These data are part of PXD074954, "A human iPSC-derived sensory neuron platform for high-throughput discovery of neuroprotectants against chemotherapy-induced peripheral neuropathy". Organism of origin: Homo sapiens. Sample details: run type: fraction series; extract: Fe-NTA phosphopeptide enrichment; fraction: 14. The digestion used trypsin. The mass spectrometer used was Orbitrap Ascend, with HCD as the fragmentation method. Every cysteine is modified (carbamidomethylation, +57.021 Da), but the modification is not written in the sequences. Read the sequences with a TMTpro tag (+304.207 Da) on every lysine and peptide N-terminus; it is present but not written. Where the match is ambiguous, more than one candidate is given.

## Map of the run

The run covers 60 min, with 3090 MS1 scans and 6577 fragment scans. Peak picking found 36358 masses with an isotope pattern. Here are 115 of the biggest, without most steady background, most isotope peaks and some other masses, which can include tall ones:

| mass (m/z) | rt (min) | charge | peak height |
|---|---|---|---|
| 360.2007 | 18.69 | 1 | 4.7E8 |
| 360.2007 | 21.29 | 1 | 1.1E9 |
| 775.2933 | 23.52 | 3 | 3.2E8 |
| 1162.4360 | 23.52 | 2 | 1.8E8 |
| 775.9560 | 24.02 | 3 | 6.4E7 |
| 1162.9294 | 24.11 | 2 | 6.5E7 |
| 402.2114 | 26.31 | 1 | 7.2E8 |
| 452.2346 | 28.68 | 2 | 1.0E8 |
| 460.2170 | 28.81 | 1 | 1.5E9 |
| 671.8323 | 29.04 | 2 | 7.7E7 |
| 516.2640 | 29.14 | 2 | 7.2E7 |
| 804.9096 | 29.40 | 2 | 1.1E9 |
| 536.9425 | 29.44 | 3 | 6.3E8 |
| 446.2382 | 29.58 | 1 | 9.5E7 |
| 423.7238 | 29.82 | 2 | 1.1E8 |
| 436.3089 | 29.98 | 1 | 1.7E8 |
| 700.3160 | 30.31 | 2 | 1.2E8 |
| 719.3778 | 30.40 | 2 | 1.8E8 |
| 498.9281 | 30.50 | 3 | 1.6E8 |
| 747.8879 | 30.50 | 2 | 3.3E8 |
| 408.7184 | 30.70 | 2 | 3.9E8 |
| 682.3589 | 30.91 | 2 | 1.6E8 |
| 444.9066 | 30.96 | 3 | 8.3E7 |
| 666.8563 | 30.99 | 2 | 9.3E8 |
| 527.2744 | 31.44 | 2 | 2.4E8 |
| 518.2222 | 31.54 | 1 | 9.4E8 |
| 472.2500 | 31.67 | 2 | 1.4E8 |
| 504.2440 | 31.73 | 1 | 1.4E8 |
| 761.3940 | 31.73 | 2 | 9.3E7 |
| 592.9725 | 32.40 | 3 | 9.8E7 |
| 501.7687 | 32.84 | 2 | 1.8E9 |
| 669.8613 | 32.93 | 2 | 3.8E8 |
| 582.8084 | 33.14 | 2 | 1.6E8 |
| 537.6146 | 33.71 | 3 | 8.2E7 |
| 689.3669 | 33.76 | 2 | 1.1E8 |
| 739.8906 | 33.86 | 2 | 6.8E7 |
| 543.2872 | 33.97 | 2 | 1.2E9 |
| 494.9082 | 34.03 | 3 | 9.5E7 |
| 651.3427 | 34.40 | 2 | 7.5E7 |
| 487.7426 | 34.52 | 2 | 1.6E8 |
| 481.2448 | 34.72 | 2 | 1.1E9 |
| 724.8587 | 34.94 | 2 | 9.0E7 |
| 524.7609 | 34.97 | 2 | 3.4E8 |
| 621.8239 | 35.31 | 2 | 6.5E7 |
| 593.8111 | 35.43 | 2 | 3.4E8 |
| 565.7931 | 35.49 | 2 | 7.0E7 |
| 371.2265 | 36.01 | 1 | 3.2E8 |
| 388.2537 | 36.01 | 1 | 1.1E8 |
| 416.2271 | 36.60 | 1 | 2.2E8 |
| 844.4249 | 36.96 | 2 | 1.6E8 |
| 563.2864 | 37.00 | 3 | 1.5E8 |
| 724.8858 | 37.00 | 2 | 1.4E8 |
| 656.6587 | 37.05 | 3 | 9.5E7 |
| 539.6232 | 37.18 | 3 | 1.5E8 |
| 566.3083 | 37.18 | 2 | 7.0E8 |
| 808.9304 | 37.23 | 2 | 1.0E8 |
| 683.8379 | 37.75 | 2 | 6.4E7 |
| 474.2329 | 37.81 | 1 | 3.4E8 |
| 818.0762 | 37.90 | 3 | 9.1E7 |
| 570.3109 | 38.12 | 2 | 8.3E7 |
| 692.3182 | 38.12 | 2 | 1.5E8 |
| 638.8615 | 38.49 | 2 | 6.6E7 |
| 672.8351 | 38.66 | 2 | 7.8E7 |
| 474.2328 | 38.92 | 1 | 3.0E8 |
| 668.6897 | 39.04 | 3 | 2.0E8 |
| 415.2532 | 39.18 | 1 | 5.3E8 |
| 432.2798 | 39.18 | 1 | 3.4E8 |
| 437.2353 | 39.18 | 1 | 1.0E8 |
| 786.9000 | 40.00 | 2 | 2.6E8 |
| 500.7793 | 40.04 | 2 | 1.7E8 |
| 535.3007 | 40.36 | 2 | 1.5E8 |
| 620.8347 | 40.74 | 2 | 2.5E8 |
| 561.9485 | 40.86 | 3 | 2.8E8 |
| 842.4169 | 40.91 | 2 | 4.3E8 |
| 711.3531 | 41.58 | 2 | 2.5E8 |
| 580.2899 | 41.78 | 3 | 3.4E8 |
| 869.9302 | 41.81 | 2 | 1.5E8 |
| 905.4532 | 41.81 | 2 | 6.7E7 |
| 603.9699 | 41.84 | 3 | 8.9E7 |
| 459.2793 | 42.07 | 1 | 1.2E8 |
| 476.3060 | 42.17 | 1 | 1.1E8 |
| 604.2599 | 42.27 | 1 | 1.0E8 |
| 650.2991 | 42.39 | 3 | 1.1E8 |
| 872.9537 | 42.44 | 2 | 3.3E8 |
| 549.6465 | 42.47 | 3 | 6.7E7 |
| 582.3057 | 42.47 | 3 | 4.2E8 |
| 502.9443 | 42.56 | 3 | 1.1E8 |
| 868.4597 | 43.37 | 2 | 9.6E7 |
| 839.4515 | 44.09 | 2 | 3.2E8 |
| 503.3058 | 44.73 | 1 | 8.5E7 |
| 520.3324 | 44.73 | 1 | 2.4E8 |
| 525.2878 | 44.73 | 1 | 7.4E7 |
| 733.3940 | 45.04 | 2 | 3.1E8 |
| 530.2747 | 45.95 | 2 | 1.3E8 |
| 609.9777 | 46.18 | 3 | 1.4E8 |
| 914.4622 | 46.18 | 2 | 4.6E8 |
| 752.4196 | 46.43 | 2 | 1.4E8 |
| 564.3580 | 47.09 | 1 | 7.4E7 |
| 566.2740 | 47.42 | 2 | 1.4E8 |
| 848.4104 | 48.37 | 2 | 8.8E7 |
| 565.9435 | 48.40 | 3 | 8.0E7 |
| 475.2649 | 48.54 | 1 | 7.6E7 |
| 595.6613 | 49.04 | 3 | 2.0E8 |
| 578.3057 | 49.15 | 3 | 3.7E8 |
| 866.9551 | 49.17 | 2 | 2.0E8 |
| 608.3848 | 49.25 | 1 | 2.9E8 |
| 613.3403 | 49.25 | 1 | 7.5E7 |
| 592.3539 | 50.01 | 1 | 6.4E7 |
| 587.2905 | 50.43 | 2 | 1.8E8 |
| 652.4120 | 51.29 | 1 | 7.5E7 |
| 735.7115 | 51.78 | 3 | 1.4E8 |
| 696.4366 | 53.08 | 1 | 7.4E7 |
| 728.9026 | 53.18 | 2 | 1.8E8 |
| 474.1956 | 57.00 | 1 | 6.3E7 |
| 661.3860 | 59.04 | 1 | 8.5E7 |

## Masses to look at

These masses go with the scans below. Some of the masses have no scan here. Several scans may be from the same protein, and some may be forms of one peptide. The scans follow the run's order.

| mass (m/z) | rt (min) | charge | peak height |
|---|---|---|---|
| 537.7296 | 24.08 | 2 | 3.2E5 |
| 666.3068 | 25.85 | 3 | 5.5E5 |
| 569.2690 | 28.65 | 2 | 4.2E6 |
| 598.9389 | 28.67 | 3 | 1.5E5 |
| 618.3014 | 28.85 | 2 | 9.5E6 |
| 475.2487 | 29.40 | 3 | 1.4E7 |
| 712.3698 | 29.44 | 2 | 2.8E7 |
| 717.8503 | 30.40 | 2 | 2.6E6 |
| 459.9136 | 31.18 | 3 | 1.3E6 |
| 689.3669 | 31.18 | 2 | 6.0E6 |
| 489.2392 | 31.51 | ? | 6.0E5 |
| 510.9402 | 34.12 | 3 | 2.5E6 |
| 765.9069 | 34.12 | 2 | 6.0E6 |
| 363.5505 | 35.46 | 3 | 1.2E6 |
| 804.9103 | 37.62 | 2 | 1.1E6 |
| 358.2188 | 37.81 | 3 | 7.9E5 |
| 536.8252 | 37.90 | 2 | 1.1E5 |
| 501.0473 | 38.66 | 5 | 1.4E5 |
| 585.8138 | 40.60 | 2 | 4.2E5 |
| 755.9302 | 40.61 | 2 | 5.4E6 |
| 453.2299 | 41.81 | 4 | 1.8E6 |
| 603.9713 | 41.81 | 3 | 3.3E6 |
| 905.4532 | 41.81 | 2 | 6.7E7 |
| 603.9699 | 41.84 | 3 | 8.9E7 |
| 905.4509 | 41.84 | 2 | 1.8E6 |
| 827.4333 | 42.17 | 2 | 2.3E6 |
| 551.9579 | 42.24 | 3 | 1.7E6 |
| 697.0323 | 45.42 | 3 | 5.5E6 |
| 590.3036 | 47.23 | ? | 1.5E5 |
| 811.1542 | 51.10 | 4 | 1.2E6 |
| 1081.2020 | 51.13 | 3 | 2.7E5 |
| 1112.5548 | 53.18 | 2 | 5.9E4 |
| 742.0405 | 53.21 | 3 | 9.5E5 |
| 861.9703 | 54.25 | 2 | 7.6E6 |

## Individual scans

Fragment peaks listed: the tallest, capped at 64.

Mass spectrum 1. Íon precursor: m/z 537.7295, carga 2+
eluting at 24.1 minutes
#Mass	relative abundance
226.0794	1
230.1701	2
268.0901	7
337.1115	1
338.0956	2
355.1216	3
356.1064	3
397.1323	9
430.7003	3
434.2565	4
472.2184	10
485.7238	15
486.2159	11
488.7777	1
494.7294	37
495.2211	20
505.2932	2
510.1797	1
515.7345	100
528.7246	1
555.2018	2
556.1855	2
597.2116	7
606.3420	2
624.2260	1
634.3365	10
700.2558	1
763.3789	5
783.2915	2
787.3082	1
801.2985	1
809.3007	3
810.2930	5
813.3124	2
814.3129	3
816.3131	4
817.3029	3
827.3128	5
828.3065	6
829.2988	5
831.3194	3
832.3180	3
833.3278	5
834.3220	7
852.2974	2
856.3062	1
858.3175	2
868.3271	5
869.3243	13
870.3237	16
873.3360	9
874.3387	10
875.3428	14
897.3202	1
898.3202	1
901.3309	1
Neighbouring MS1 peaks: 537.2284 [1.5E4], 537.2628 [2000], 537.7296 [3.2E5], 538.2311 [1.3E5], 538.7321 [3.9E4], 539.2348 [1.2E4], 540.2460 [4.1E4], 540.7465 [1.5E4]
Peak assignments: no assignments
Match: unidentified

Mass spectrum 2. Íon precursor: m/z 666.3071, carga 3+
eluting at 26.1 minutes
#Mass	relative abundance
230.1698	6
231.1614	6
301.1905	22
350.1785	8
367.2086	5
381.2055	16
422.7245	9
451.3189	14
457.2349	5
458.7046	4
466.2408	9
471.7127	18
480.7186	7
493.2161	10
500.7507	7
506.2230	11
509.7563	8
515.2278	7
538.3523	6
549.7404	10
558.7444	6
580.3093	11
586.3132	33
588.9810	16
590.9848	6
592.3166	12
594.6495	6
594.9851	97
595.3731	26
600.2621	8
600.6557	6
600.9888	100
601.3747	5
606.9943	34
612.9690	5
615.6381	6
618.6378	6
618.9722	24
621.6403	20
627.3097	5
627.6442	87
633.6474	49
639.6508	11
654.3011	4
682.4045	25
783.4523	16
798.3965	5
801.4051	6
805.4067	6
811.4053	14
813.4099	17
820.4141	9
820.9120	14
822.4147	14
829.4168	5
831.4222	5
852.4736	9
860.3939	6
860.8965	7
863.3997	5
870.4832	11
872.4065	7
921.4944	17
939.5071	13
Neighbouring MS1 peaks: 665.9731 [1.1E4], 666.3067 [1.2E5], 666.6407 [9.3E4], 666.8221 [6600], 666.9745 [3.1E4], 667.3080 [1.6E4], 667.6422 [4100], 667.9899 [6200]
Peak assignments: 451.3189 [y1 +K] | 538.3523 [y2 +S] | 595.3731 [y3 +G] | 682.4045 [y4 +S] | 783.4523 [y5 +T] | 870.4832 [y6 +S] | 231.1614 [b1(2+) +R] | 350.1785 [b3(2+) +AS[+79.9663]] | 480.7186 [b5(2+) +CT] | 852.4736 [y6-H2O] | 939.5071 [y7-H3PO4] | 601.3747 [b3-H3PO4] | 301.1905 [b3-H3PO4(2+)] | 381.2055 [b4-H3PO4(2+)] | 471.7127 [b5-H2O(2+)] | 515.2278 [b6-H3PO4(2+)] | 558.7444 [b7-H3PO4(2+)] | 633.6474 [p-H3PO4(3+)]
Match: RAS[+79.9663]CTS[+79.9663]STSGSK
ID confidence: 70%
Not ruled out: RAS[+79.9663]CT[+79.9663]SSTSGSK, 25%
The site of the modification is ambiguous.
Source protein: Glycogen [starch] synthase, muscle (GYS1, P13807)

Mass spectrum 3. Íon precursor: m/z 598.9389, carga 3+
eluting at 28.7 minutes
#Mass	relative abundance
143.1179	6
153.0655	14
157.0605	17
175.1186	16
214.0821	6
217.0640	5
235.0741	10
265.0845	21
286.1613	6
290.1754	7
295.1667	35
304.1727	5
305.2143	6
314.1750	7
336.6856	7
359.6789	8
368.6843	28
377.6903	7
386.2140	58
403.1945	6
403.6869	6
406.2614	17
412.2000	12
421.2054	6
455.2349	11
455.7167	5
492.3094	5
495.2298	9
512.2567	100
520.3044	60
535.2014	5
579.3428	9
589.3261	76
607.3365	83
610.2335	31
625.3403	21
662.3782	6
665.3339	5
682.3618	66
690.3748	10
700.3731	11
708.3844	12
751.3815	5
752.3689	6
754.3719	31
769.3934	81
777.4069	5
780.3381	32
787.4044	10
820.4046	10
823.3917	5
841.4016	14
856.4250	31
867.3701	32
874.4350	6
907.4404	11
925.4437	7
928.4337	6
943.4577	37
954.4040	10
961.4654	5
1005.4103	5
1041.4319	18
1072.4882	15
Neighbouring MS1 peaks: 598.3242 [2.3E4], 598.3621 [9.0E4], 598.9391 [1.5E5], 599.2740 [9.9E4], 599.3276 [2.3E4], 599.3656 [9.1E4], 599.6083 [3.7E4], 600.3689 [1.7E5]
Peak assignments: 175.1186 [y1 +R] | 386.2140 [y3 +PN] | 610.2335 [y5 +GS[+79.9663]] | 780.3381 [y7 +GL] | 867.3701 [y8 +S] | 954.4040 [y9 +S] | 1041.4319 [y10 +S] | 406.2614 [b1 +T] | 520.3044 [b2 +N] | 607.3365 [b3 +S] | 754.3719 [b4 +M[+15.9949]] | 841.4016 [b5 +S] | 928.4337 [b6 +S] | 1072.4882 [b8 +SG] | 455.2349 [y4-H3PO4] | 535.2014 [y4-H2O] | 512.2567 [y5-H3PO4] | 625.3403 [y6-H3PO4] | 682.3618 [y7-H3PO4] | 769.3934 [y8-H3PO4] | 856.4250 [y9-H3PO4] | 943.4577 [y10-H3PO4] | 589.3261 [b3-H2O] | 690.3748 [b4-CH4SO] | 777.4069 [b5-CH4SO] | 823.3917 [b5-H2O] | 492.3094 [a2] | 579.3428 [a3] | 217.0640 [SM[+15.9949]-H2O internal] | 235.0741 [SM[+15.9949] internal] | 305.2143 [whole tag]
Match: TNSM[+15.9949]SSSGLGS[+79.9663]PNR
ID confidence: 99%
Source protein: CCR4-NOT transcription complex subunit 2 (CNOT2, Q9NZN8)

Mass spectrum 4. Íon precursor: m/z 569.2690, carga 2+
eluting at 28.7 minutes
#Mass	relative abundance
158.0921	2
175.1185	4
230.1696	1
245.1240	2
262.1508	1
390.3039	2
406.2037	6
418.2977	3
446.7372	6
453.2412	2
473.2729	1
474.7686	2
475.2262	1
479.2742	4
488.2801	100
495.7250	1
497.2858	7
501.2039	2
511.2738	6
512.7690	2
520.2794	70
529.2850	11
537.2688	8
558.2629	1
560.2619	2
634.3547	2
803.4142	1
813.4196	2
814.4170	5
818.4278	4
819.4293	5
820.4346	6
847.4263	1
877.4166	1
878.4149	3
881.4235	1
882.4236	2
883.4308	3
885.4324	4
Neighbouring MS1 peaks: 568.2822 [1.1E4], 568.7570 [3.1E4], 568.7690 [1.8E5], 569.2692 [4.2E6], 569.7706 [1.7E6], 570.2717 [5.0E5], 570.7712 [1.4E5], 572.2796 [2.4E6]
Peak assignments: 175.1185 [y1 +R] | 262.1508 [y2 +S] | 406.2037 [y4 +GS] | 418.2977 [b1 +L] | 158.0921 [y1-NH3] | 245.1240 [y2-NH3] | 475.2262 [y5-H3PO4] | 634.3547 [b3-H3PO4] | 390.3039 [a1] | 520.2794 [p-H3PO4(2+)] | 537.2688 [p-CH4SO(2+)] | 560.2619 [p-H2O(2+)]
Match: LM[+15.9949]S[+79.9663]GSSR
ID confidence: 98%
Source protein: FERM domain-containing protein 5 (FRMD5, Q7Z6J6)

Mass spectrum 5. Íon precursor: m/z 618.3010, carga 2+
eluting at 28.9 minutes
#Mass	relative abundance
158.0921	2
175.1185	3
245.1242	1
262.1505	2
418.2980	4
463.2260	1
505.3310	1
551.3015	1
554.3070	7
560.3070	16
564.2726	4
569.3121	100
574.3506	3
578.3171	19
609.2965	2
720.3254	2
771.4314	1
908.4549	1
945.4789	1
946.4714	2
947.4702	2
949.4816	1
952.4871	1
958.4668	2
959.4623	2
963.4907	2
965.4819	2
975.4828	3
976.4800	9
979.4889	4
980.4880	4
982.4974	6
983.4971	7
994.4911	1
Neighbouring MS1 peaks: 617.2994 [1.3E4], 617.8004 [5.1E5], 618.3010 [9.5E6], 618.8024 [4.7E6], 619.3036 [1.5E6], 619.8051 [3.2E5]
Peak assignments: 175.1185 [y1 +R] | 262.1505 [y2 +S] | 463.2260 [y4 +NS] | 564.2726 [y5 +T] | 418.2980 [b1 +L] | 505.3310 [b2 +S] | 158.0921 [y1-NH3] | 245.1242 [y2-NH3] | 720.3254 [y7-H3PO4] | 574.3506 [b3-H3PO4] | 569.3121 [p-H3PO4(2+)] | 609.2965 [p-H2O(2+)]
Match: LSS[+79.9663]TNSSR
ID confidence: 95%
Source protein: Death-associated protein kinase 1 (DAPK1, P53355)

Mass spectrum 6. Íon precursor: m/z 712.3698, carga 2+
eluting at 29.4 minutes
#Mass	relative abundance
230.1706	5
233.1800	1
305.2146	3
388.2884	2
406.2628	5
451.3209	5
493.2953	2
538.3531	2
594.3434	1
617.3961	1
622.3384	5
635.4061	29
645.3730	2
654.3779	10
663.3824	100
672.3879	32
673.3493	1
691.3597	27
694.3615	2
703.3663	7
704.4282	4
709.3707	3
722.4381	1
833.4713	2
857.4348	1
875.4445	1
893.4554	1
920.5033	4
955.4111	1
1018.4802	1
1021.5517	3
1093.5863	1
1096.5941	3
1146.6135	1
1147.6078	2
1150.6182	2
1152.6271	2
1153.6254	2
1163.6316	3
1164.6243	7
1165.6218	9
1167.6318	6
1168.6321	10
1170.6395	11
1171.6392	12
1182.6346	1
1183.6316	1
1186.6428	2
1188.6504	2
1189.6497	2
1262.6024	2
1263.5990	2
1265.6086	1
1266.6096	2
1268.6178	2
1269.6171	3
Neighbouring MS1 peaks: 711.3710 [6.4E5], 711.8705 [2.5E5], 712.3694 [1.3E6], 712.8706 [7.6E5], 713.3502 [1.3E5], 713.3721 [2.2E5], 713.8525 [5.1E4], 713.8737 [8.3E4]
Peak assignments: 451.3209 [y1 +K] | 538.3531 [y2 +S] | 635.4061 [y3 +P] | 1018.4802 [y6 +SES[+79.9663]] | 406.2628 [b1 +T] | 493.2953 [b2 +S] | 622.3384 [b3 +E] | 617.3961 [y3-H2O] | 704.4282 [y4-H3PO4] | 833.4713 [y5-H3PO4] | 920.5033 [y6-H3PO4] | 691.3597 [b4-H3PO4] | 875.4445 [b6-H3PO4] | 955.4111 [b6-H2O] | 594.3434 [a3] | 663.3824 [p-H3PO4(2+)] | 703.3663 [p-H2O(2+)] | 305.2146 [whole tag]
Match: TSES[+79.9663]PSK
ID confidence: 99%
Source protein: Isoform 5 of Calpastatin (CAST, P20810-5)

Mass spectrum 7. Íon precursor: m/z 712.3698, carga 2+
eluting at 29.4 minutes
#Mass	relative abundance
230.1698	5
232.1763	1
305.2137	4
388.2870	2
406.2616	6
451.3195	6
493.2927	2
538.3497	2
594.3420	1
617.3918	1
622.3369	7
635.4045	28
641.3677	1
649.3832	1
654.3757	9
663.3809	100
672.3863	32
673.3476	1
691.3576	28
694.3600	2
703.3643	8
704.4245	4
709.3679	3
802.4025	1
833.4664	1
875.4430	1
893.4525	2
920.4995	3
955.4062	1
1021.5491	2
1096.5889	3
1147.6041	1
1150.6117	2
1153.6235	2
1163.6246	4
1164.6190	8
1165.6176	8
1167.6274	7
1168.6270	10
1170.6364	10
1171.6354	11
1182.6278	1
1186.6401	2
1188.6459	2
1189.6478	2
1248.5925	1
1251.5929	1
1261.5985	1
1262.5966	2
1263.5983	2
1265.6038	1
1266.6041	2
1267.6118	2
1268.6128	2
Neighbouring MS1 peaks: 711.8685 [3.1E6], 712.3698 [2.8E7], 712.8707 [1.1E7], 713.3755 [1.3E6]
Same precursor as scan 6 and at about the same time. The peaks in common include scan 6's b1, b2, b3, y1, y2 and y3.
Peak assignments: 451.3195 [y1 +K] | 538.3497 [y2 +S] | 635.4045 [y3 +P] | 802.4025 [y4 +S[+79.9663]] | 406.2616 [b1 +T] | 493.2927 [b2 +S] | 622.3369 [b3 +E] | 617.3918 [y3-H2O] | 704.4245 [y4-H3PO4] | 833.4664 [y5-H3PO4] | 920.4995 [y6-H3PO4] | 691.3576 [b4-H3PO4] | 875.4430 [b6-H3PO4] | 955.4062 [b6-H2O] | 594.3420 [a3] | 663.3809 [p-H3PO4(2+)] | 703.3643 [p-H2O(2+)] | 305.2137 [whole tag]
Match: TSES[+79.9663]PSK
ID confidence: 99%
Source protein: Isoform 5 of Calpastatin (CAST, P20810-5)

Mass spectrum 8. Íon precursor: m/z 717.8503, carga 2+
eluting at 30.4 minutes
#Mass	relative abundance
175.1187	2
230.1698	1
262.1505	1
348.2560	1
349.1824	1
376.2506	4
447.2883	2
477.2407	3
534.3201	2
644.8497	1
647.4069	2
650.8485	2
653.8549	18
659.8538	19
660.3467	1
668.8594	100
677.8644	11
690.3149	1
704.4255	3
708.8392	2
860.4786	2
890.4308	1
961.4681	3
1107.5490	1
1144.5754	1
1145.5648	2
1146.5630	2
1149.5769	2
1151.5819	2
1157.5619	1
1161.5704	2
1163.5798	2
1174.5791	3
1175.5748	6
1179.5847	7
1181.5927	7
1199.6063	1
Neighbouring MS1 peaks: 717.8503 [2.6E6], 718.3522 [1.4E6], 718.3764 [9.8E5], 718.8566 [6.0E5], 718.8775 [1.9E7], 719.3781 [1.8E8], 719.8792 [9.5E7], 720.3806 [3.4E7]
Peak assignments: 175.1187 [y1 +R] | 262.1505 [y2 +S] | 349.1824 [y3 +S] | 477.2407 [y4 +Q] | 376.2506 [b1 +A] | 447.2883 [b2 +A] | 534.3201 [b3 +S] | 647.4069 [b4 +L] | 704.4255 [b5 +G] | 690.3149 [y7-H3PO4] | 890.4308 [y9-H3PO4] | 961.4681 [y10-H3PO4] | 860.4786 [b7-H3PO4] | 348.2560 [a1] | 668.8594 [p-H3PO4(2+)] | 708.8392 [p-H2O(2+)]
Match: AASLGSS[+79.9663]QSSR
ID confidence: 50%
Not ruled out: AASLGS[+79.9663]SQSSR, 45%
The site of the modification is ambiguous.
Source protein: Isoform 5 of Calpastatin (CAST, P20810-5)

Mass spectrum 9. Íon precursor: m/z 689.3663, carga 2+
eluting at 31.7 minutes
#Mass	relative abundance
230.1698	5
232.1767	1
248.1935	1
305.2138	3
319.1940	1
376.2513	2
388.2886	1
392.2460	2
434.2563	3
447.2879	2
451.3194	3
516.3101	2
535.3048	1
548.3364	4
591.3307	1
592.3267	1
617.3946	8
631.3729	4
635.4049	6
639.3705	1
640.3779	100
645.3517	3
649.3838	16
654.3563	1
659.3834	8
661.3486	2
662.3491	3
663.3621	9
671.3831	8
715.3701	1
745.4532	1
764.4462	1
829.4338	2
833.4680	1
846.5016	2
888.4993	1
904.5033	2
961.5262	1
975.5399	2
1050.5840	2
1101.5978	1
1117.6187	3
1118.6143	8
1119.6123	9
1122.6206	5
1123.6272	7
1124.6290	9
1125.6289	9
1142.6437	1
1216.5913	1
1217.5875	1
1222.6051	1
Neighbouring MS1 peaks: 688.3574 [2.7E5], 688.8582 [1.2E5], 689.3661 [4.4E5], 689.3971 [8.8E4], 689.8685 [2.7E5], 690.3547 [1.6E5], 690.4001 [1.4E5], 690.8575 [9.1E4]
Peak assignments: 451.3194 [y1 +K] | 715.3701 [y3 +PS[+79.9663]] | 434.2563 [b1 +E] | 535.3048 [b2 +T] | 592.3267 [b3 +G] | 663.3621 [b4 +A] | 617.3946 [y3-H3PO4] | 745.4532 [y5-H3PO4] | 846.5016 [y6-H3PO4] | 645.3517 [b4-H2O] | 829.4338 [b6-H3PO4] | 640.3779 [p-H3PO4(2+)] | 305.2138 [whole tag]
Match: ETGAPS[+79.9663]K
ID confidence: 98%
Source protein: RNA-binding protein 10 (RBM10, P98175)

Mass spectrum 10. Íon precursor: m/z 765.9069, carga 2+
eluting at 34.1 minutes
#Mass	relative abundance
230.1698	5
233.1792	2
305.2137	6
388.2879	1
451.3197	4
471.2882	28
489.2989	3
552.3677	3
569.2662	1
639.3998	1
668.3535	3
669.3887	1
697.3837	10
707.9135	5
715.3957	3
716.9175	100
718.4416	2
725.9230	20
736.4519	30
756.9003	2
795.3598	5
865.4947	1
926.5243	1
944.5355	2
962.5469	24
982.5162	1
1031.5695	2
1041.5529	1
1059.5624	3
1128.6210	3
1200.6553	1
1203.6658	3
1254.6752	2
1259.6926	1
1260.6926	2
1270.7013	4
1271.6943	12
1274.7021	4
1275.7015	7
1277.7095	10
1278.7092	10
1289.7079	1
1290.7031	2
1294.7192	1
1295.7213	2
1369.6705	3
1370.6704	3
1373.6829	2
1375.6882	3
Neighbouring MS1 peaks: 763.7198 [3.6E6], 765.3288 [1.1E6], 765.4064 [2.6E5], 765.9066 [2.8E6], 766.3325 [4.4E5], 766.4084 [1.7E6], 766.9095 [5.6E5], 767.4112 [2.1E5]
Peak assignments: 451.3197 [y1 +K] | 552.3677 [y2 +T] | 639.3998 [y3 +S] | 736.4519 [y4 +P] | 865.4947 [y5 +E] | 962.5469 [y6 +P] | 569.2662 [b2 +PS[+79.9663]] | 795.3598 [b4 +PE] | 718.4416 [y4-H2O] | 944.5355 [y6-H2O] | 1031.5695 [y7-H3PO4] | 471.2882 [b2-H3PO4] | 697.3837 [b4-H3PO4] | 982.5162 [b7-H3PO4] | 716.9175 [p-H3PO4(2+)] | 756.9003 [p-H2O(2+)] | 305.2137 [whole tag]
Match: PS[+79.9663]PEPSTK
ID confidence: 99%
Source protein: Spectrin beta chain, non-erythrocytic 1 (SPTBN1, Q01082)

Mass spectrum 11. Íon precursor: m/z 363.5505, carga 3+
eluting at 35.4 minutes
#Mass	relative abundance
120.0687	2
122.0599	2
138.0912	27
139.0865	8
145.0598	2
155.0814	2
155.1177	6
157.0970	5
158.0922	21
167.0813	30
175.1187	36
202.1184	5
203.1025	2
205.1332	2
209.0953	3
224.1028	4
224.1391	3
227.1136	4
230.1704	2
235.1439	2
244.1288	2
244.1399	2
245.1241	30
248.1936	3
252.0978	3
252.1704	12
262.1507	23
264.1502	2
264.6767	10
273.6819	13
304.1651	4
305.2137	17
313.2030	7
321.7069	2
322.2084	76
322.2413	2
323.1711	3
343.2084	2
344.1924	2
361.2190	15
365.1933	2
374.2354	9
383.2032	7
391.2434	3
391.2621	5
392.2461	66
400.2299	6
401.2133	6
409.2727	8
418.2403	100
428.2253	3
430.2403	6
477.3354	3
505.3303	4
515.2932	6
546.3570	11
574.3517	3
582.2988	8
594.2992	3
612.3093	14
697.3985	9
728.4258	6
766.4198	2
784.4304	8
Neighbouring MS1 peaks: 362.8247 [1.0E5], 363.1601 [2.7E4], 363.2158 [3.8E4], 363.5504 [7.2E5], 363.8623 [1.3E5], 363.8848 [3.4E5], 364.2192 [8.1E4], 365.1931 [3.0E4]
Peak assignments: 175.1187 [y1 +R] | 400.2299 [y3 +PQ] | 697.3985 [y6 +LPS] | 392.2461 [b1 +S] | 505.3303 [b2 +L] | 158.0922 [y1-NH3] | 383.2032 [y3-NH3] | 477.3354 [a2] | 305.2137 [whole tag]
Match: SLPSPQR
ID confidence: 40%
Source protein: Cation channel sperm-associated auxiliary subunit gamma (CATSPERG, Q6ZRH7), if the peptide is right

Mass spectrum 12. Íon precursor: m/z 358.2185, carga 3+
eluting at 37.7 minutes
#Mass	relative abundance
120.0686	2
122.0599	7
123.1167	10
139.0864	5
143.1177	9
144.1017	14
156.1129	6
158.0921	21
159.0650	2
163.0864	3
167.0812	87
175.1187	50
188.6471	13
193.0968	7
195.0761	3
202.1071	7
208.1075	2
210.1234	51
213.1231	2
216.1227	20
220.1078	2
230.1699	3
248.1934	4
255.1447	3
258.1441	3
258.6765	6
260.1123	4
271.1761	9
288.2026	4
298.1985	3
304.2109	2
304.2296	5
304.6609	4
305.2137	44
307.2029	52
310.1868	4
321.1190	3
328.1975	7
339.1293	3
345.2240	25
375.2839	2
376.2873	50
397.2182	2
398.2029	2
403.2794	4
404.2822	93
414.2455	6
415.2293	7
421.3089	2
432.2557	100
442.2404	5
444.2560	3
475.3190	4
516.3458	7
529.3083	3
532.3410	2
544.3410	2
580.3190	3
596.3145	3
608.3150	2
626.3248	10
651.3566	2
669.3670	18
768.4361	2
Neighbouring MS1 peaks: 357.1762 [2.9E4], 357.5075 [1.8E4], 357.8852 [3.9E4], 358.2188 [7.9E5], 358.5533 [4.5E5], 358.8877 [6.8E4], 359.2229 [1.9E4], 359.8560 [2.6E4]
Peak assignments: 175.1187 [y1 +R] | 288.2026 [y2 +L] | 345.2240 [y3 +G] | 432.2557 [y4 +S] | 529.3083 [y5 +P] | 669.3670 [y7 +AS[-18.0106]] | 404.2822 [b1 +V] | 475.3190 [b2 +A] | 544.3410 [b3 +S[-18.0106]] | 158.0921 [y1-NH3] | 271.1761 [y2-NH3] | 328.1975 [y3-NH3] | 414.2455 [y4-H2O] | 415.2293 [y4-NH3] | 580.3190 [y6-H2O] | 651.3566 [y7-H2O] | 376.2873 [a1] | 516.3458 [a3] | 139.0864 [S[-18.0106]P-CO internal] | 167.0812 [S[-18.0106]P internal] | 258.1441 [SGL internal] | 305.2137 [whole tag]
Match: VAS[-18.0106]PSGLR
ID confidence: 90%
Source protein: ATP-sensitive inward rectifier potassium channel 10 (KCNJ10, P78508)

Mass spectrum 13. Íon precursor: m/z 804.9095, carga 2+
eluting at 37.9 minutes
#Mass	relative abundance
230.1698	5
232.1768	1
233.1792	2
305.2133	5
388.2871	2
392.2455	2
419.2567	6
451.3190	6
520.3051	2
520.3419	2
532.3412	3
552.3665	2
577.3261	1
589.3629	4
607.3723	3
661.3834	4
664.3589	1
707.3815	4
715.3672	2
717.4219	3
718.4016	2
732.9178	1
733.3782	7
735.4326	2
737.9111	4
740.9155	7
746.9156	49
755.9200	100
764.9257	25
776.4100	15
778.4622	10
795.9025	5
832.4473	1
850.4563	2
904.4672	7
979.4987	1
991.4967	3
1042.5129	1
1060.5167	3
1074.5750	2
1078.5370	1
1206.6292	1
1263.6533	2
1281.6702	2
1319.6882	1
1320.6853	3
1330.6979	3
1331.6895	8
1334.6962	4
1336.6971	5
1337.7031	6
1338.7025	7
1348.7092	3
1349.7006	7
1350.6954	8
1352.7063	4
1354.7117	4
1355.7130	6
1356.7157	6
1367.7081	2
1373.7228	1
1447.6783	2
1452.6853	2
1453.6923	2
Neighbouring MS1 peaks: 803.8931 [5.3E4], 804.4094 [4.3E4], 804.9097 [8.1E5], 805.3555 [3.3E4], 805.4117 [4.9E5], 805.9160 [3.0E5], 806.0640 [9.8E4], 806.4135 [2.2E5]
Peak assignments: 451.3190 [y1 +K] | 419.2567 [b1 +N] | 532.3412 [b2 +L] | 661.3834 [b3 +E] | 776.4100 [b4 +D] | 904.4672 [b5 +Q] | 991.4967 [b6 +S] | 520.3419 [y2-H3PO4] | 607.3723 [y3-H3PO4] | 735.4326 [y4-H3PO4] | 850.4563 [y5-H3PO4] | 979.4987 [y6-H3PO4] | 1060.5167 [b7-H3PO4] | 755.9200 [p-H3PO4(2+)] | 795.9025 [p-H2O(2+)] | 305.2133 [whole tag]
Match: NLEDQSS[+79.9663]K
ID confidence: 95%
Source protein: Raftlin (RFTN1, Q14699)

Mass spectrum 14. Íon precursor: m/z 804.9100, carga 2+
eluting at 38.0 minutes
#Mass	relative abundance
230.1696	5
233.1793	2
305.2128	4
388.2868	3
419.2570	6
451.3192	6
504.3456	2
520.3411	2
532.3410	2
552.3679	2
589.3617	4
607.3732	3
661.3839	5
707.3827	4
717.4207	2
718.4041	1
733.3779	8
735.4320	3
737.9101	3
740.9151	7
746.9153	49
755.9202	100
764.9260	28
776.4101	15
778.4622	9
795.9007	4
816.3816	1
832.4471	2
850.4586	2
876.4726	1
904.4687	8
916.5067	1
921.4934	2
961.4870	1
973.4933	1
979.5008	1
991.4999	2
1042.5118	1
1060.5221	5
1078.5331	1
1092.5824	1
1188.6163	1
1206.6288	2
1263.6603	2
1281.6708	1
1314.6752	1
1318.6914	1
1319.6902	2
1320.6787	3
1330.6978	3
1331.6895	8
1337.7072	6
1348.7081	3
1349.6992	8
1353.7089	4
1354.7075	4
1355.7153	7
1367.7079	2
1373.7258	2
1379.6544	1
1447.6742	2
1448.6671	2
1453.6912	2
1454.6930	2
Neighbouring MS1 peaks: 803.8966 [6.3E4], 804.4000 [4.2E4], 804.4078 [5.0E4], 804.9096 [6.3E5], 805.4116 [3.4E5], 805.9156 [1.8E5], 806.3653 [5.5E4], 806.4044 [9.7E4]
The same precursor as scan 13 and at about the same time. Shared peaks include scan 13's b1, b2, b3, b4, b5, b6 and y1.
Peak assignments: 451.3192 [y1 +K] | 419.2570 [b1 +N] | 532.3410 [b2 +L] | 661.3839 [b3 +E] | 776.4101 [b4 +D] | 904.4687 [b5 +Q] | 991.4999 [b6 +S] | 520.3411 [y2-H3PO4] | 607.3732 [y3-H3PO4] | 735.4320 [y4-H3PO4] | 816.3816 [y4-NH3] | 850.4586 [y5-H3PO4] | 979.5008 [y6-H3PO4] | 1092.5824 [y7-H3PO4] | 973.4933 [b6-H2O] | 1060.5221 [b7-H3PO4] | 504.3456 [a2] | 876.4726 [a5] | 755.9202 [p-H3PO4(2+)] | 795.9007 [p-H2O(2+)] | 305.2128 [whole tag]
Match: NLEDQSS[+79.9663]K
ID confidence: 95%
Source protein: Raftlin (RFTN1, Q14699)

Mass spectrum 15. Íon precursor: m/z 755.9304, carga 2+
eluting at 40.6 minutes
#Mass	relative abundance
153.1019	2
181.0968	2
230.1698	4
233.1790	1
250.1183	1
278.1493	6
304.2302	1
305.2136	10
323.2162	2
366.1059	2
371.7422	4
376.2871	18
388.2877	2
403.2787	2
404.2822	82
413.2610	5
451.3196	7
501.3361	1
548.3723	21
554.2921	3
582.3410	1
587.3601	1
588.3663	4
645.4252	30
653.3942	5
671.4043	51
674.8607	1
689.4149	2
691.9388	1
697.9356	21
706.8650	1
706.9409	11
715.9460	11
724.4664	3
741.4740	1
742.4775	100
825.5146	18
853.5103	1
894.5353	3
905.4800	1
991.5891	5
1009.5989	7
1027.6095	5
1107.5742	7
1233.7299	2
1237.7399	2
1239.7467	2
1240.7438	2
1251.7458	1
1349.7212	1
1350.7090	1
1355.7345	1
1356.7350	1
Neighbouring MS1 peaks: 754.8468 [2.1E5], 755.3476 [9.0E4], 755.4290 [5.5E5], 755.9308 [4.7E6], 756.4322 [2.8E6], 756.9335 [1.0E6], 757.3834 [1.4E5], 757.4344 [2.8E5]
Peak assignments: 451.3196 [y1 +K] | 548.3723 [y2 +P] | 645.4252 [y3 +P] | 742.4775 [y4 +P] | 371.7422 [y4(2+)] | 1107.5742 [y7 +PST[+79.9663]] | 554.2921 [y7(2+)] | 404.2822 [b1 +V] | 501.3361 [b2 +P] | 588.3663 [b3 +S] | 724.4664 [y4-H2O] | 825.5146 [y5-H3PO4] | 905.4800 [y5-H2O] | 413.2610 [y5-H3PO4(2+)] | 1009.5989 [y7-H3PO4] | 671.4043 [b4-H3PO4] | 376.2871 [a1] | 706.9409 [p-H3PO4(2+)] | 366.1059 [PST[+79.9663] internal] | 305.2136 [whole tag]
Match: VPST[+79.9663]PPPK
ID confidence: 99%
Source protein: Splicing factor, arginine/serine-rich 19 (SCAF1, Q9H7N4)

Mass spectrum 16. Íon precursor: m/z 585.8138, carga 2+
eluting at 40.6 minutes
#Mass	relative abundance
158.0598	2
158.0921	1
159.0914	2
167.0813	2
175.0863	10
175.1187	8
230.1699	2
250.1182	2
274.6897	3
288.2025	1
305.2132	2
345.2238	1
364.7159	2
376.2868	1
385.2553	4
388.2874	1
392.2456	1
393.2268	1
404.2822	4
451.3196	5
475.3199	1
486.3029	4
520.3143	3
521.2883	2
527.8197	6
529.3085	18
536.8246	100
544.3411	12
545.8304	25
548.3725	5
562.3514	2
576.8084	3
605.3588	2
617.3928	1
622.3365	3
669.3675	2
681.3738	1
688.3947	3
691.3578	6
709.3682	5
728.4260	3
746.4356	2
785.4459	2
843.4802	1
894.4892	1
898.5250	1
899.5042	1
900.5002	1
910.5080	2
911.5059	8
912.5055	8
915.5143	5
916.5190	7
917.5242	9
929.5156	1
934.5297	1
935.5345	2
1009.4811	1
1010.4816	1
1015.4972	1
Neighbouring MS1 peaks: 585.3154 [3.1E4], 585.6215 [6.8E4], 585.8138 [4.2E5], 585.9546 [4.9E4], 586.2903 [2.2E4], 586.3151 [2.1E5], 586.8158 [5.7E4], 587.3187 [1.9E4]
Compared with scan 12, this peptide measures about 97.98 Da heavier. Shared peaks include scan 12's b1, b2, y1, y2, y3 and y5.
Peak assignments: 175.1187 [y1 +R] | 288.2025 [y2 +L] | 345.2238 [y3 +G] | 529.3085 [y5 +PS] | 404.2822 [b1 +V] | 475.3199 [b2 +A] | 158.0921 [y1-NH3] | 669.3675 [y7-H3PO4] | 544.3411 [b3-H3PO4] | 728.4260 [b5-H3PO4] | 785.4459 [b6-H3PO4] | 898.5250 [b7-H3PO4] | 376.2868 [a1] | 536.8246 [p-H3PO4(2+)] | 576.8084 [p-H2O(2+)] | 305.2132 [whole tag]
Match: VAS[+79.9663]PSGLR
ID confidence: 98%
Source protein: ATP-sensitive inward rectifier potassium channel 10 (KCNJ10, P78508)

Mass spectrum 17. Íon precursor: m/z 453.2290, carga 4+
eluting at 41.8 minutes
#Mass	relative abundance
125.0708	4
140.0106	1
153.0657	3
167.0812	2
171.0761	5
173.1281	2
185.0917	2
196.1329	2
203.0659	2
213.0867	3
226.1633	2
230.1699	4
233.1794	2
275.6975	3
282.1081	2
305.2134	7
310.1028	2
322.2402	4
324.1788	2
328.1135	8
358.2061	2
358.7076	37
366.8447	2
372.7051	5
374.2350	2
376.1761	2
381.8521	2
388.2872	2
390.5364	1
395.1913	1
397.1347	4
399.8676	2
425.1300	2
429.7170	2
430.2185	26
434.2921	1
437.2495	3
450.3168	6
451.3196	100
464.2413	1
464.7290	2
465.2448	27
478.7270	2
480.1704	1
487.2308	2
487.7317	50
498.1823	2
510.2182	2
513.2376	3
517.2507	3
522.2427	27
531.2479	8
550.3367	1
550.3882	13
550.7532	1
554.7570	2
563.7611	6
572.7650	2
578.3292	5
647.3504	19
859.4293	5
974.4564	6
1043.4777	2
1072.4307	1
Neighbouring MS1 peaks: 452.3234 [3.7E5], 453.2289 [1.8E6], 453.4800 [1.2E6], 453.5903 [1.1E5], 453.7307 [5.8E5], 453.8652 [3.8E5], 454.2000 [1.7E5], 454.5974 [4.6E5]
Peak assignments: 451.3196 [y1 +K] | 226.1633 [y1(2+)] | 550.3882 [y2 +V] | 275.6975 [y2(2+)] | 465.2448 [b1 +C] | 578.3292 [b2 +L] | 1072.4307 [b6] | 434.2921 [y1-NH3] | 647.3504 [b3-H3PO4] | 859.4293 [b5-H3PO4] | 974.4564 [b6-H3PO4] | 437.2495 [a1] | 550.3367 [a2] | 185.0917 [PD-CO internal] | 203.0659 [DS internal] | 213.0867 [PD internal] | 328.1135 [PDD internal] | 305.2134 [whole tag]
Match: CLS[+79.9663]PDDSTVK
ID confidence: 99%
Source protein: Microtubule-associated protein 1A (MAP1A, P78559)

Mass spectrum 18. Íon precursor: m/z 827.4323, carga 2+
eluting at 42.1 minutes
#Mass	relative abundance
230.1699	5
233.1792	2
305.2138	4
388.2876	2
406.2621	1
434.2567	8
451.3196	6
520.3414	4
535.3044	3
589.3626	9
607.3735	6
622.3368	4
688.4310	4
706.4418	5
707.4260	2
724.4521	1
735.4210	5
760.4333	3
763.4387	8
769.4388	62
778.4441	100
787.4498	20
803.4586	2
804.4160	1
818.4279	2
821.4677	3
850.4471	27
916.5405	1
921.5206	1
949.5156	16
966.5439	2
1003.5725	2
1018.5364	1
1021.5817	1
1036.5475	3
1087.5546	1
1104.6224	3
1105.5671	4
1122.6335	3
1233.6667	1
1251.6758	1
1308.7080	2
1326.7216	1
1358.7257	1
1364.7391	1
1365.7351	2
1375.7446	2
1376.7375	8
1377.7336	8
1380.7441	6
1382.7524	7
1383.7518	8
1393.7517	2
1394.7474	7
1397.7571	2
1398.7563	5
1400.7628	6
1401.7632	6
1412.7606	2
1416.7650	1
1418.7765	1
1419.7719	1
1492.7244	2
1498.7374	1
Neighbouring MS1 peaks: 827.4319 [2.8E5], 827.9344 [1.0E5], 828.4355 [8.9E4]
Peak assignments: 451.3196 [y1 +K] | 804.4160 [y4 +VSS[+79.9663]] | 434.2567 [b1 +E] | 535.3044 [b2 +T] | 622.3368 [b3 +S] | 735.4210 [b4 +L] | 850.4471 [b5 +D] | 949.5156 [b6 +V] | 1036.5475 [b7 +S] | 520.3414 [y2-H3PO4] | 607.3735 [y3-H3PO4] | 706.4418 [y4-H3PO4] | 821.4677 [y5-H3PO4] | 1021.5817 [y7-H3PO4] | 1122.6335 [y8-H3PO4] | 1018.5364 [b7-H2O] | 1105.5671 [b8-H3PO4] | 406.2621 [a1] | 707.4260 [a4] | 921.5206 [a6] | 778.4441 [p-H3PO4(2+)] | 818.4279 [p-H2O(2+)] | 305.2138 [whole tag]
Match: ETSLDVSS[+79.9663]K
ID confidence: 98%
Source protein: Microtubule-associated protein 1A (MAP1A, P78559)

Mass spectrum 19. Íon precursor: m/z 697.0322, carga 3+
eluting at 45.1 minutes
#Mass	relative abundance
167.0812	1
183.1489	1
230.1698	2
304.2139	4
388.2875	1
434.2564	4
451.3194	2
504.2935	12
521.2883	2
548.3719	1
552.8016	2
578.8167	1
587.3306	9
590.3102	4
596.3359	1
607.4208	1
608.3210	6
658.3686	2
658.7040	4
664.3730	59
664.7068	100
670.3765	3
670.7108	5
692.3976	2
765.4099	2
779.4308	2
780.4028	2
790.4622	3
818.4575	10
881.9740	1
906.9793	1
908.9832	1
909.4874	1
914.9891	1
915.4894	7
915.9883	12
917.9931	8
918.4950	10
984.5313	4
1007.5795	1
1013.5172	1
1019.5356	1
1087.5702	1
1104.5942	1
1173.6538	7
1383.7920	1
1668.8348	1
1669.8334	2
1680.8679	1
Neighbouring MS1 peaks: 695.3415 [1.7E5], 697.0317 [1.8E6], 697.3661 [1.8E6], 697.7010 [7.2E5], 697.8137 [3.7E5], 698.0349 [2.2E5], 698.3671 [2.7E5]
Peak assignments: 451.3194 [y1 +K] | 607.4208 [y2 +R] | 304.2139 [y2(2+)] | 1007.5795 [y6] | 504.2935 [y6(2+)] | 434.2564 [b1 +E] | 521.2883 [b2 +S] | 608.3210 [b3 +S] | 818.4575 [b5 +PI] | 1173.6538 [y8-H3PO4] | 587.3306 [y8-H3PO4(2+)] | 1383.7920 [y10-H3PO4] | 692.3976 [y10-H3PO4(2+)] | 779.4308 [y12-H3PO4(2+)] | 590.3102 [b3-H2O] | 984.5313 [b7-H3PO4] | 790.4622 [a5] | 664.3730 [p-H3PO4(3+)] | 664.7068 [p-H3PO4(3+)+i]
Match: ESSPIPS[+79.9663]PTSDRK
ID confidence: 99%
Source protein: Spectrin beta chain, non-erythrocytic 1 (SPTBN1, Q01082)

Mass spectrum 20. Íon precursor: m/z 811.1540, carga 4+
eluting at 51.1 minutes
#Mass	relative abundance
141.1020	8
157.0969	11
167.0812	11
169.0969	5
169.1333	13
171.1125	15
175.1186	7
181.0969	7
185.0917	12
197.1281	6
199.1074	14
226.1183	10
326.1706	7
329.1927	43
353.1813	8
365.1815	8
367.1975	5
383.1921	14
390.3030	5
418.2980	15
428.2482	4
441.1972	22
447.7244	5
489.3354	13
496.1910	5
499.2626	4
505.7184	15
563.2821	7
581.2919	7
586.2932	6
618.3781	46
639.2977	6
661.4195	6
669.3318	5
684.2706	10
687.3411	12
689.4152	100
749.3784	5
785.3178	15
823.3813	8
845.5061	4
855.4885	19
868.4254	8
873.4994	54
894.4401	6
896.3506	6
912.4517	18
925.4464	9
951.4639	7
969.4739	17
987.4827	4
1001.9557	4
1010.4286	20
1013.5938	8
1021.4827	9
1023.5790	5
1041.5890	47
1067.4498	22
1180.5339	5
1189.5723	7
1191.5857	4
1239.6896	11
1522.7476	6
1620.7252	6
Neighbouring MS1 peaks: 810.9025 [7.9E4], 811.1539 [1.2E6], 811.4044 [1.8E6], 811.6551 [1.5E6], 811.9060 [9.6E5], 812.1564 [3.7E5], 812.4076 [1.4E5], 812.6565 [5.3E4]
Peak assignments: 175.1186 [y1 +R] | 329.1927 [y3 +PG] | 496.1910 [y4 +S[+79.9663]] | 684.2706 [y6 +ST] | 785.3178 [y7 +T] | 1010.4286 [y9 +PQ] | 505.7184 [y9(2+)] | 1067.4498 [y10 +G] | 1180.5339 [y11 +L] | 1620.7252 [y15] | 1001.9557 [y19(2+)] | 418.2980 [b1 +L] | 489.3354 [b2 +A] | 618.3781 [b3 +E] | 689.4152 [b4 +A] | 873.4994 [b6 +PS] | 1041.5890 [b8 +PA] | 1239.6896 [b10 +PT] | 499.2626 [y5-H3PO4] | 586.2932 [y6-H3PO4] | 687.3411 [y7-H3PO4] | 896.3506 [y8-NH3] | 912.4517 [y9-H3PO4] | 969.4739 [y10-H3PO4] | 1522.7476 [y15-H3PO4] | 855.4885 [b6-H2O] | 1023.5790 [b8-H2O] | 390.3030 [a1] | 661.4195 [a4] | 845.5061 [a6] | 1013.5938 [a8] | 141.1020 [AP-CO internal] | 157.0969 [PS-CO internal] | 167.0812 [PS-H2O internal] | 169.0969 [AP internal] | 169.1333 [PV-CO internal] | 171.1125 [LG internal] | 181.0969 [PT-H2O internal] | 185.0917 [PS internal] | 197.1281 [PV internal] | 199.1074 [PT internal] | 226.1183 [PQ internal] | 326.1706 [PVE internal] | 353.1813 [APSP internal] | 367.1975 [PAPT internal] | 383.1921 [PTPS internal] | 441.1972 [PVED internal] | 581.2919 [PTPSPT internal] | 639.2977 [PTPVED internal]
Match: LAEAPSPAPTPSPTPVEDLGPQTSTS[+79.9663]PGR
ID confidence: 98%
Source protein: Protein scribble homolog (SCRIB, Q14160)

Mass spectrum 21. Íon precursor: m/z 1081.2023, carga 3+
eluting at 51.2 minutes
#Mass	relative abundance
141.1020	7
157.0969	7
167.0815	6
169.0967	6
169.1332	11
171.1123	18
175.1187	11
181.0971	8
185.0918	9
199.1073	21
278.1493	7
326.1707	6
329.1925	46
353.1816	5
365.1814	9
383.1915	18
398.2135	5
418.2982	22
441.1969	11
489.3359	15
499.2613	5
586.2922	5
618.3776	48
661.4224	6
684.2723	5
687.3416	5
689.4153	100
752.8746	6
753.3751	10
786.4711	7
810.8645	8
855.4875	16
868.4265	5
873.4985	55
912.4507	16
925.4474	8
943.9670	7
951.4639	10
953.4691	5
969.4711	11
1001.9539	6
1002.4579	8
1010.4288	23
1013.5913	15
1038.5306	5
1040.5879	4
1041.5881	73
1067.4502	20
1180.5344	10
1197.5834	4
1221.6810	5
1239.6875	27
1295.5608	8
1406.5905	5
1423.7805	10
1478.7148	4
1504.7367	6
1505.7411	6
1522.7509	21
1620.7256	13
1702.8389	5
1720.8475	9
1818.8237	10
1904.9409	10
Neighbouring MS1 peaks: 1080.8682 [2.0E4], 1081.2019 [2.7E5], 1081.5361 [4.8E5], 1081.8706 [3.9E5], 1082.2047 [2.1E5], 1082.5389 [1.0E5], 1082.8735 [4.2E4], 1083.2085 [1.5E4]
The same neutral mass as scan 20, at another charge and at about the same time. The peaks in common include that scan's y1, y3, y6, y9, y10, y11, y15 and y19(2+).
Peak assignments: 175.1187 [y1 +R] | 329.1925 [y3 +PG] | 684.2723 [y6 +STS[+79.9663]] | 1010.4288 [y9 +PQT] | 1067.4502 [y10 +G] | 1180.5344 [y11 +L] | 1295.5608 [y12 +D] | 1620.7256 [y15 +PVE] | 810.8645 [y15(2+)] | 1818.8237 [y17 +PT] | 1001.9539 [y19(2+) +PS] | 418.2982 [b1 +L] | 489.3359 [b2 +A] | 618.3776 [b3 +E] | 689.4153 [b4 +A] | 786.4711 [b5 +P] | 873.4985 [b6 +S] | 1041.5881 [b8 +PA] | 1239.6875 [b10 +PT] | 1423.7805 [b12 +PS] | 398.2135 [y4-H3PO4] | 499.2613 [y5-H3PO4] | 586.2922 [y6-H3PO4] | 687.3416 [y7-H3PO4] | 912.4507 [y9-H3PO4] | 969.4711 [y10-H3PO4] | 1197.5834 [y12-H3PO4] | 1406.5905 [y13-H2O] | 1522.7509 [y15-H3PO4] | 1720.8475 [y17-H3PO4] | 1904.9409 [y19-H3PO4] | 855.4875 [b6-H2O] | 1221.6810 [b10-H2O] | 661.4224 [a4] | 1013.5913 [a8] | 141.1020 [AP-CO internal] | 157.0969 [PS-CO internal] | 167.0815 [PS-H2O internal] | 169.0967 [AP internal] | 171.1123 [LG internal] | 181.0971 [PT-H2O internal] | 185.0918 [PS internal] | 199.1073 [PT internal] | 326.1707 [PVE internal] | 353.1816 [APSP internal] | 383.1915 [PTPS internal] | 441.1969 [PVED internal] | 1002.4579 [y19(2+)+i]
Match: LAEAPSPAPTPSPTPVEDLGPQTSTS[+79.9663]PGR
ID confidence: 98%
Source protein: Protein scribble homolog (SCRIB, Q14160)

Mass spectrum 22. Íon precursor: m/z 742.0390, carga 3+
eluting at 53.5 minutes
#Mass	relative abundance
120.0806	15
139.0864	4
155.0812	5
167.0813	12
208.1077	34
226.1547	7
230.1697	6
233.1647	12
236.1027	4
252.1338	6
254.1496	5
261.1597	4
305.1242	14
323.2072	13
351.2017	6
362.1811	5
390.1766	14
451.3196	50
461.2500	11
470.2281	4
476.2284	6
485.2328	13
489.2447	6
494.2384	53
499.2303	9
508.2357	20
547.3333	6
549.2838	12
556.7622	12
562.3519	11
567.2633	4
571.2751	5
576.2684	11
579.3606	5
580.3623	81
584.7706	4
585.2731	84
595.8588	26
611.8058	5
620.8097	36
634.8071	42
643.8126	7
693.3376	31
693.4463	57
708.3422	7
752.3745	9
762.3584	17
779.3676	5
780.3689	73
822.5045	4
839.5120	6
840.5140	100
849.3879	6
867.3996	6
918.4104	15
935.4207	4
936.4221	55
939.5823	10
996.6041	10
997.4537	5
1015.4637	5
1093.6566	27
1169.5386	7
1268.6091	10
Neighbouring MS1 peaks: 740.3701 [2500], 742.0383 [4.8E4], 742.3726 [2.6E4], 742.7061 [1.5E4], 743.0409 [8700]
Peak assignments: 451.3196 [y1 +K] | 580.3623 [y2 +E] | 693.4463 [y3 +L] | 840.5140 [y4 +F] | 939.5823 [y5 +V] | 996.6041 [y6 +G] | 1093.6566 [y7 +P] | 547.3333 [y7(2+)] | 595.8588 [y8(2+) +P] | 549.2838 [b2 +ED] | 693.3376 [b4 +SG] | 780.3689 [b5 +S] | 867.3996 [b6 +S] | 562.3519 [y2-H2O] | 822.5045 [y4-H2O] | 762.3584 [b5-H2O] | 849.3879 [b6-H2O] | 936.4221 [b7-H3PO4] | 752.3745 [a5] | 155.0812 [PG internal] | 233.1647 [FL-CO internal] | 252.1338 [PPG internal] | 254.1496 [PGV internal] | 261.1597 [FL internal] | 351.2017 [PPGV internal] | 120.0806 [imm F]
Match: EDSGSSS[+79.9663]PPGVFLEK
ID confidence: 98%
Source protein: Rho GTPase-activating protein 39 (ARHGAP39, Q9C0H5)

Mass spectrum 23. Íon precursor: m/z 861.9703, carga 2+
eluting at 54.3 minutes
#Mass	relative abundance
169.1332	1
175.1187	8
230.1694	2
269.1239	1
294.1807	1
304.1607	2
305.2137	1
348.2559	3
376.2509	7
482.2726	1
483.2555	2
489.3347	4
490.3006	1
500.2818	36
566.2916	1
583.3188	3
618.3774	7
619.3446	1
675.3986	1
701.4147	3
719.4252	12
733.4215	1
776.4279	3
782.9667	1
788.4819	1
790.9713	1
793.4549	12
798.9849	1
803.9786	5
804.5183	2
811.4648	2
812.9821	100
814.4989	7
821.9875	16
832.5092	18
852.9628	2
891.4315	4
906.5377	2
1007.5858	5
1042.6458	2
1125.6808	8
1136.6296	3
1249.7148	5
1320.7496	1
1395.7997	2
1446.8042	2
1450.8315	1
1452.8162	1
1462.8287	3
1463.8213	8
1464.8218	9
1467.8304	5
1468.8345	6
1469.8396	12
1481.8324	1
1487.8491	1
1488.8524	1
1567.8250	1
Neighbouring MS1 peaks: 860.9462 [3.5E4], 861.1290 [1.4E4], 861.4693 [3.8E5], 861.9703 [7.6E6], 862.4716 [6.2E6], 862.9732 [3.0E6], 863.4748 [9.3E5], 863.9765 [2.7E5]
Peak assignments: 175.1187 [y1 +R] | 304.1607 [y2 +E] | 500.2818 [y4 +PV] | 891.4315 [y7 +PIT[+79.9663]] | 376.2509 [b1 +A] | 489.3347 [b2 +L] | 618.3774 [b3 +E] | 719.4252 [b4 +T] | 832.5092 [b5 +I] | 1042.6458 [b7 +PI] | 482.2726 [y4-H2O] | 483.2555 [y4-NH3] | 583.3188 [y5-H3PO4] | 793.4549 [y7-H3PO4] | 906.5377 [y8-H3PO4] | 1007.5858 [y9-H3PO4] | 1136.6296 [y10-H3PO4] | 1249.7148 [y11-H3PO4] | 701.4147 [b4-H2O] | 814.4989 [b5-H2O] | 1125.6808 [b8-H3PO4] | 348.2559 [a1] | 804.5183 [a5] | 812.9821 [p-H3PO4(2+)] | 852.9628 [p-H2O(2+)] | 305.2137 [whole tag]
Match: ALETIPIT[+79.9663]PVER
ID confidence: 99%
Source protein: Bridge-like lipid transfer protein family member 1 (BLTP1, Q2LD37)

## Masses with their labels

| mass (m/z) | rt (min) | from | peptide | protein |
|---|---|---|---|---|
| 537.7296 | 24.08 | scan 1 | unassigned | - |
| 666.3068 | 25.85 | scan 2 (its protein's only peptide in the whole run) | RAS[+79.9663]CTS[+79.9663]STSGSK (site uncertain) | GYS1 (rests on one peptide) |
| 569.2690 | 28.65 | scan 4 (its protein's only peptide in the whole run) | LM[+15.9949]S[+79.9663]GSSR | FRMD5 (rests on one peptide) |
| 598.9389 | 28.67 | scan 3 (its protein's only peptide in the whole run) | TNSM[+15.9949]SSSGLGS[+79.9663]PNR | CNOT2 (rests on one peptide) |
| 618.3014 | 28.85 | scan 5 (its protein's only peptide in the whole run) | LSS[+79.9663]TNSSR | DAPK1 (rests on one peptide) |
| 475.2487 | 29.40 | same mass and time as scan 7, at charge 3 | TSES[+79.9663]PSK | CAST |
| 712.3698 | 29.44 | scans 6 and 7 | TSES[+79.9663]PSK | CAST |
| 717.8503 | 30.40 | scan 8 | AASLGSS[+79.9663]QSSR (site uncertain) | CAST |
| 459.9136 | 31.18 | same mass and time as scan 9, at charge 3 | ETGAPS[+79.9663]K | RBM10 |
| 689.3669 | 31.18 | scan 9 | ETGAPS[+79.9663]K | RBM10 |
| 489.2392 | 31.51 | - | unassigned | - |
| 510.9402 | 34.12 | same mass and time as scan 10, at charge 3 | PS[+79.9663]PEPSTK | SPTBN1 |
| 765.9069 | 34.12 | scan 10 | PS[+79.9663]PEPSTK | SPTBN1 |
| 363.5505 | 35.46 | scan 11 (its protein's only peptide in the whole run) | SLPSPQR (only a guess) | CATSPERG, if the peptide is right (rests on one peptide) |
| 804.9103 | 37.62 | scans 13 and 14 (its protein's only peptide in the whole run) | NLEDQSS[+79.9663]K | RFTN1 (rests on one peptide) |
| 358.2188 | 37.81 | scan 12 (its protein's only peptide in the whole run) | VAS[-18.0106]PSGLR | KCNJ10 (rests on one peptide) |
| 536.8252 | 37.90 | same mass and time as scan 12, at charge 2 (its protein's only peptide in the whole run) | VAS[-18.0106]PSGLR | KCNJ10 (rests on one peptide) |
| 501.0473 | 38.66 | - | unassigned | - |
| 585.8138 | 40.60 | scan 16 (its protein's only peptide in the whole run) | VAS[+79.9663]PSGLR | KCNJ10 (rests on one peptide) |
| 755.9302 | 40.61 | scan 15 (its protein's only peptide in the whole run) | VPST[+79.9663]PPPK | SCAF1 (rests on one peptide) |
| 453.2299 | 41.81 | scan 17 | CLS[+79.9663]PDDSTVK | MAP1A |
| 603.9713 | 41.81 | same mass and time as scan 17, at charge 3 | CLS[+79.9663]PDDSTVK | MAP1A |
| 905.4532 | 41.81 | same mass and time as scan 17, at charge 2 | CLS[+79.9663]PDDSTVK | MAP1A |
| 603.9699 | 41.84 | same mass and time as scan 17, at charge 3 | CLS[+79.9663]PDDSTVK | MAP1A |
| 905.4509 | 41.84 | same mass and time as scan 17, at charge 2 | CLS[+79.9663]PDDSTVK | MAP1A |
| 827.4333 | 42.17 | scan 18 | ETSLDVSS[+79.9663]K | MAP1A |
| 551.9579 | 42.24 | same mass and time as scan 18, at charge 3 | ETSLDVSS[+79.9663]K | MAP1A |
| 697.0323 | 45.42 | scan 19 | ESSPIPS[+79.9663]PTSDRK | SPTBN1 |
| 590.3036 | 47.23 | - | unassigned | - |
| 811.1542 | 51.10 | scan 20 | LAEAPSPAPTPSPTPVEDLGPQTSTS[+79.9663]PGR | SCRIB |
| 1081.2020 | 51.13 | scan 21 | LAEAPSPAPTPSPTPVEDLGPQTSTS[+79.9663]PGR | SCRIB |
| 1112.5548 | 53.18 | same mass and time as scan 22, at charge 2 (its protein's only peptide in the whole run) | EDSGSSS[+79.9663]PPGVFLEK | ARHGAP39 (rests on one peptide) |
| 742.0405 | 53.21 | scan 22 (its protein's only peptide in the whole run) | EDSGSSS[+79.9663]PPGVFLEK | ARHGAP39 (rests on one peptide) |
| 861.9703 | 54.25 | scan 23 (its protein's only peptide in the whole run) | ALETIPIT[+79.9663]PVER | BLTP1 (rests on one peptide) |

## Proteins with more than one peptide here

- Scans 6, 7 and 8: 2 peptides of Isoform 5 of Calpastatin (CAST, P20810-5). These scans cover residues 31-37 and 49-59 of its 756 residues.
- Scans 10 and 19: 2 peptides of Spectrin beta chain, non-erythrocytic 1 (SPTBN1, Q01082). These scans cover residues 2101-2108 and 2163-2175 of its 2364 residues.
- Scans 17 and 18: 2 peptides of Microtubule-associated protein 1A (MAP1A, P78559). These scans cover residues 984-993 and 1207-1215 of its 2803 residues.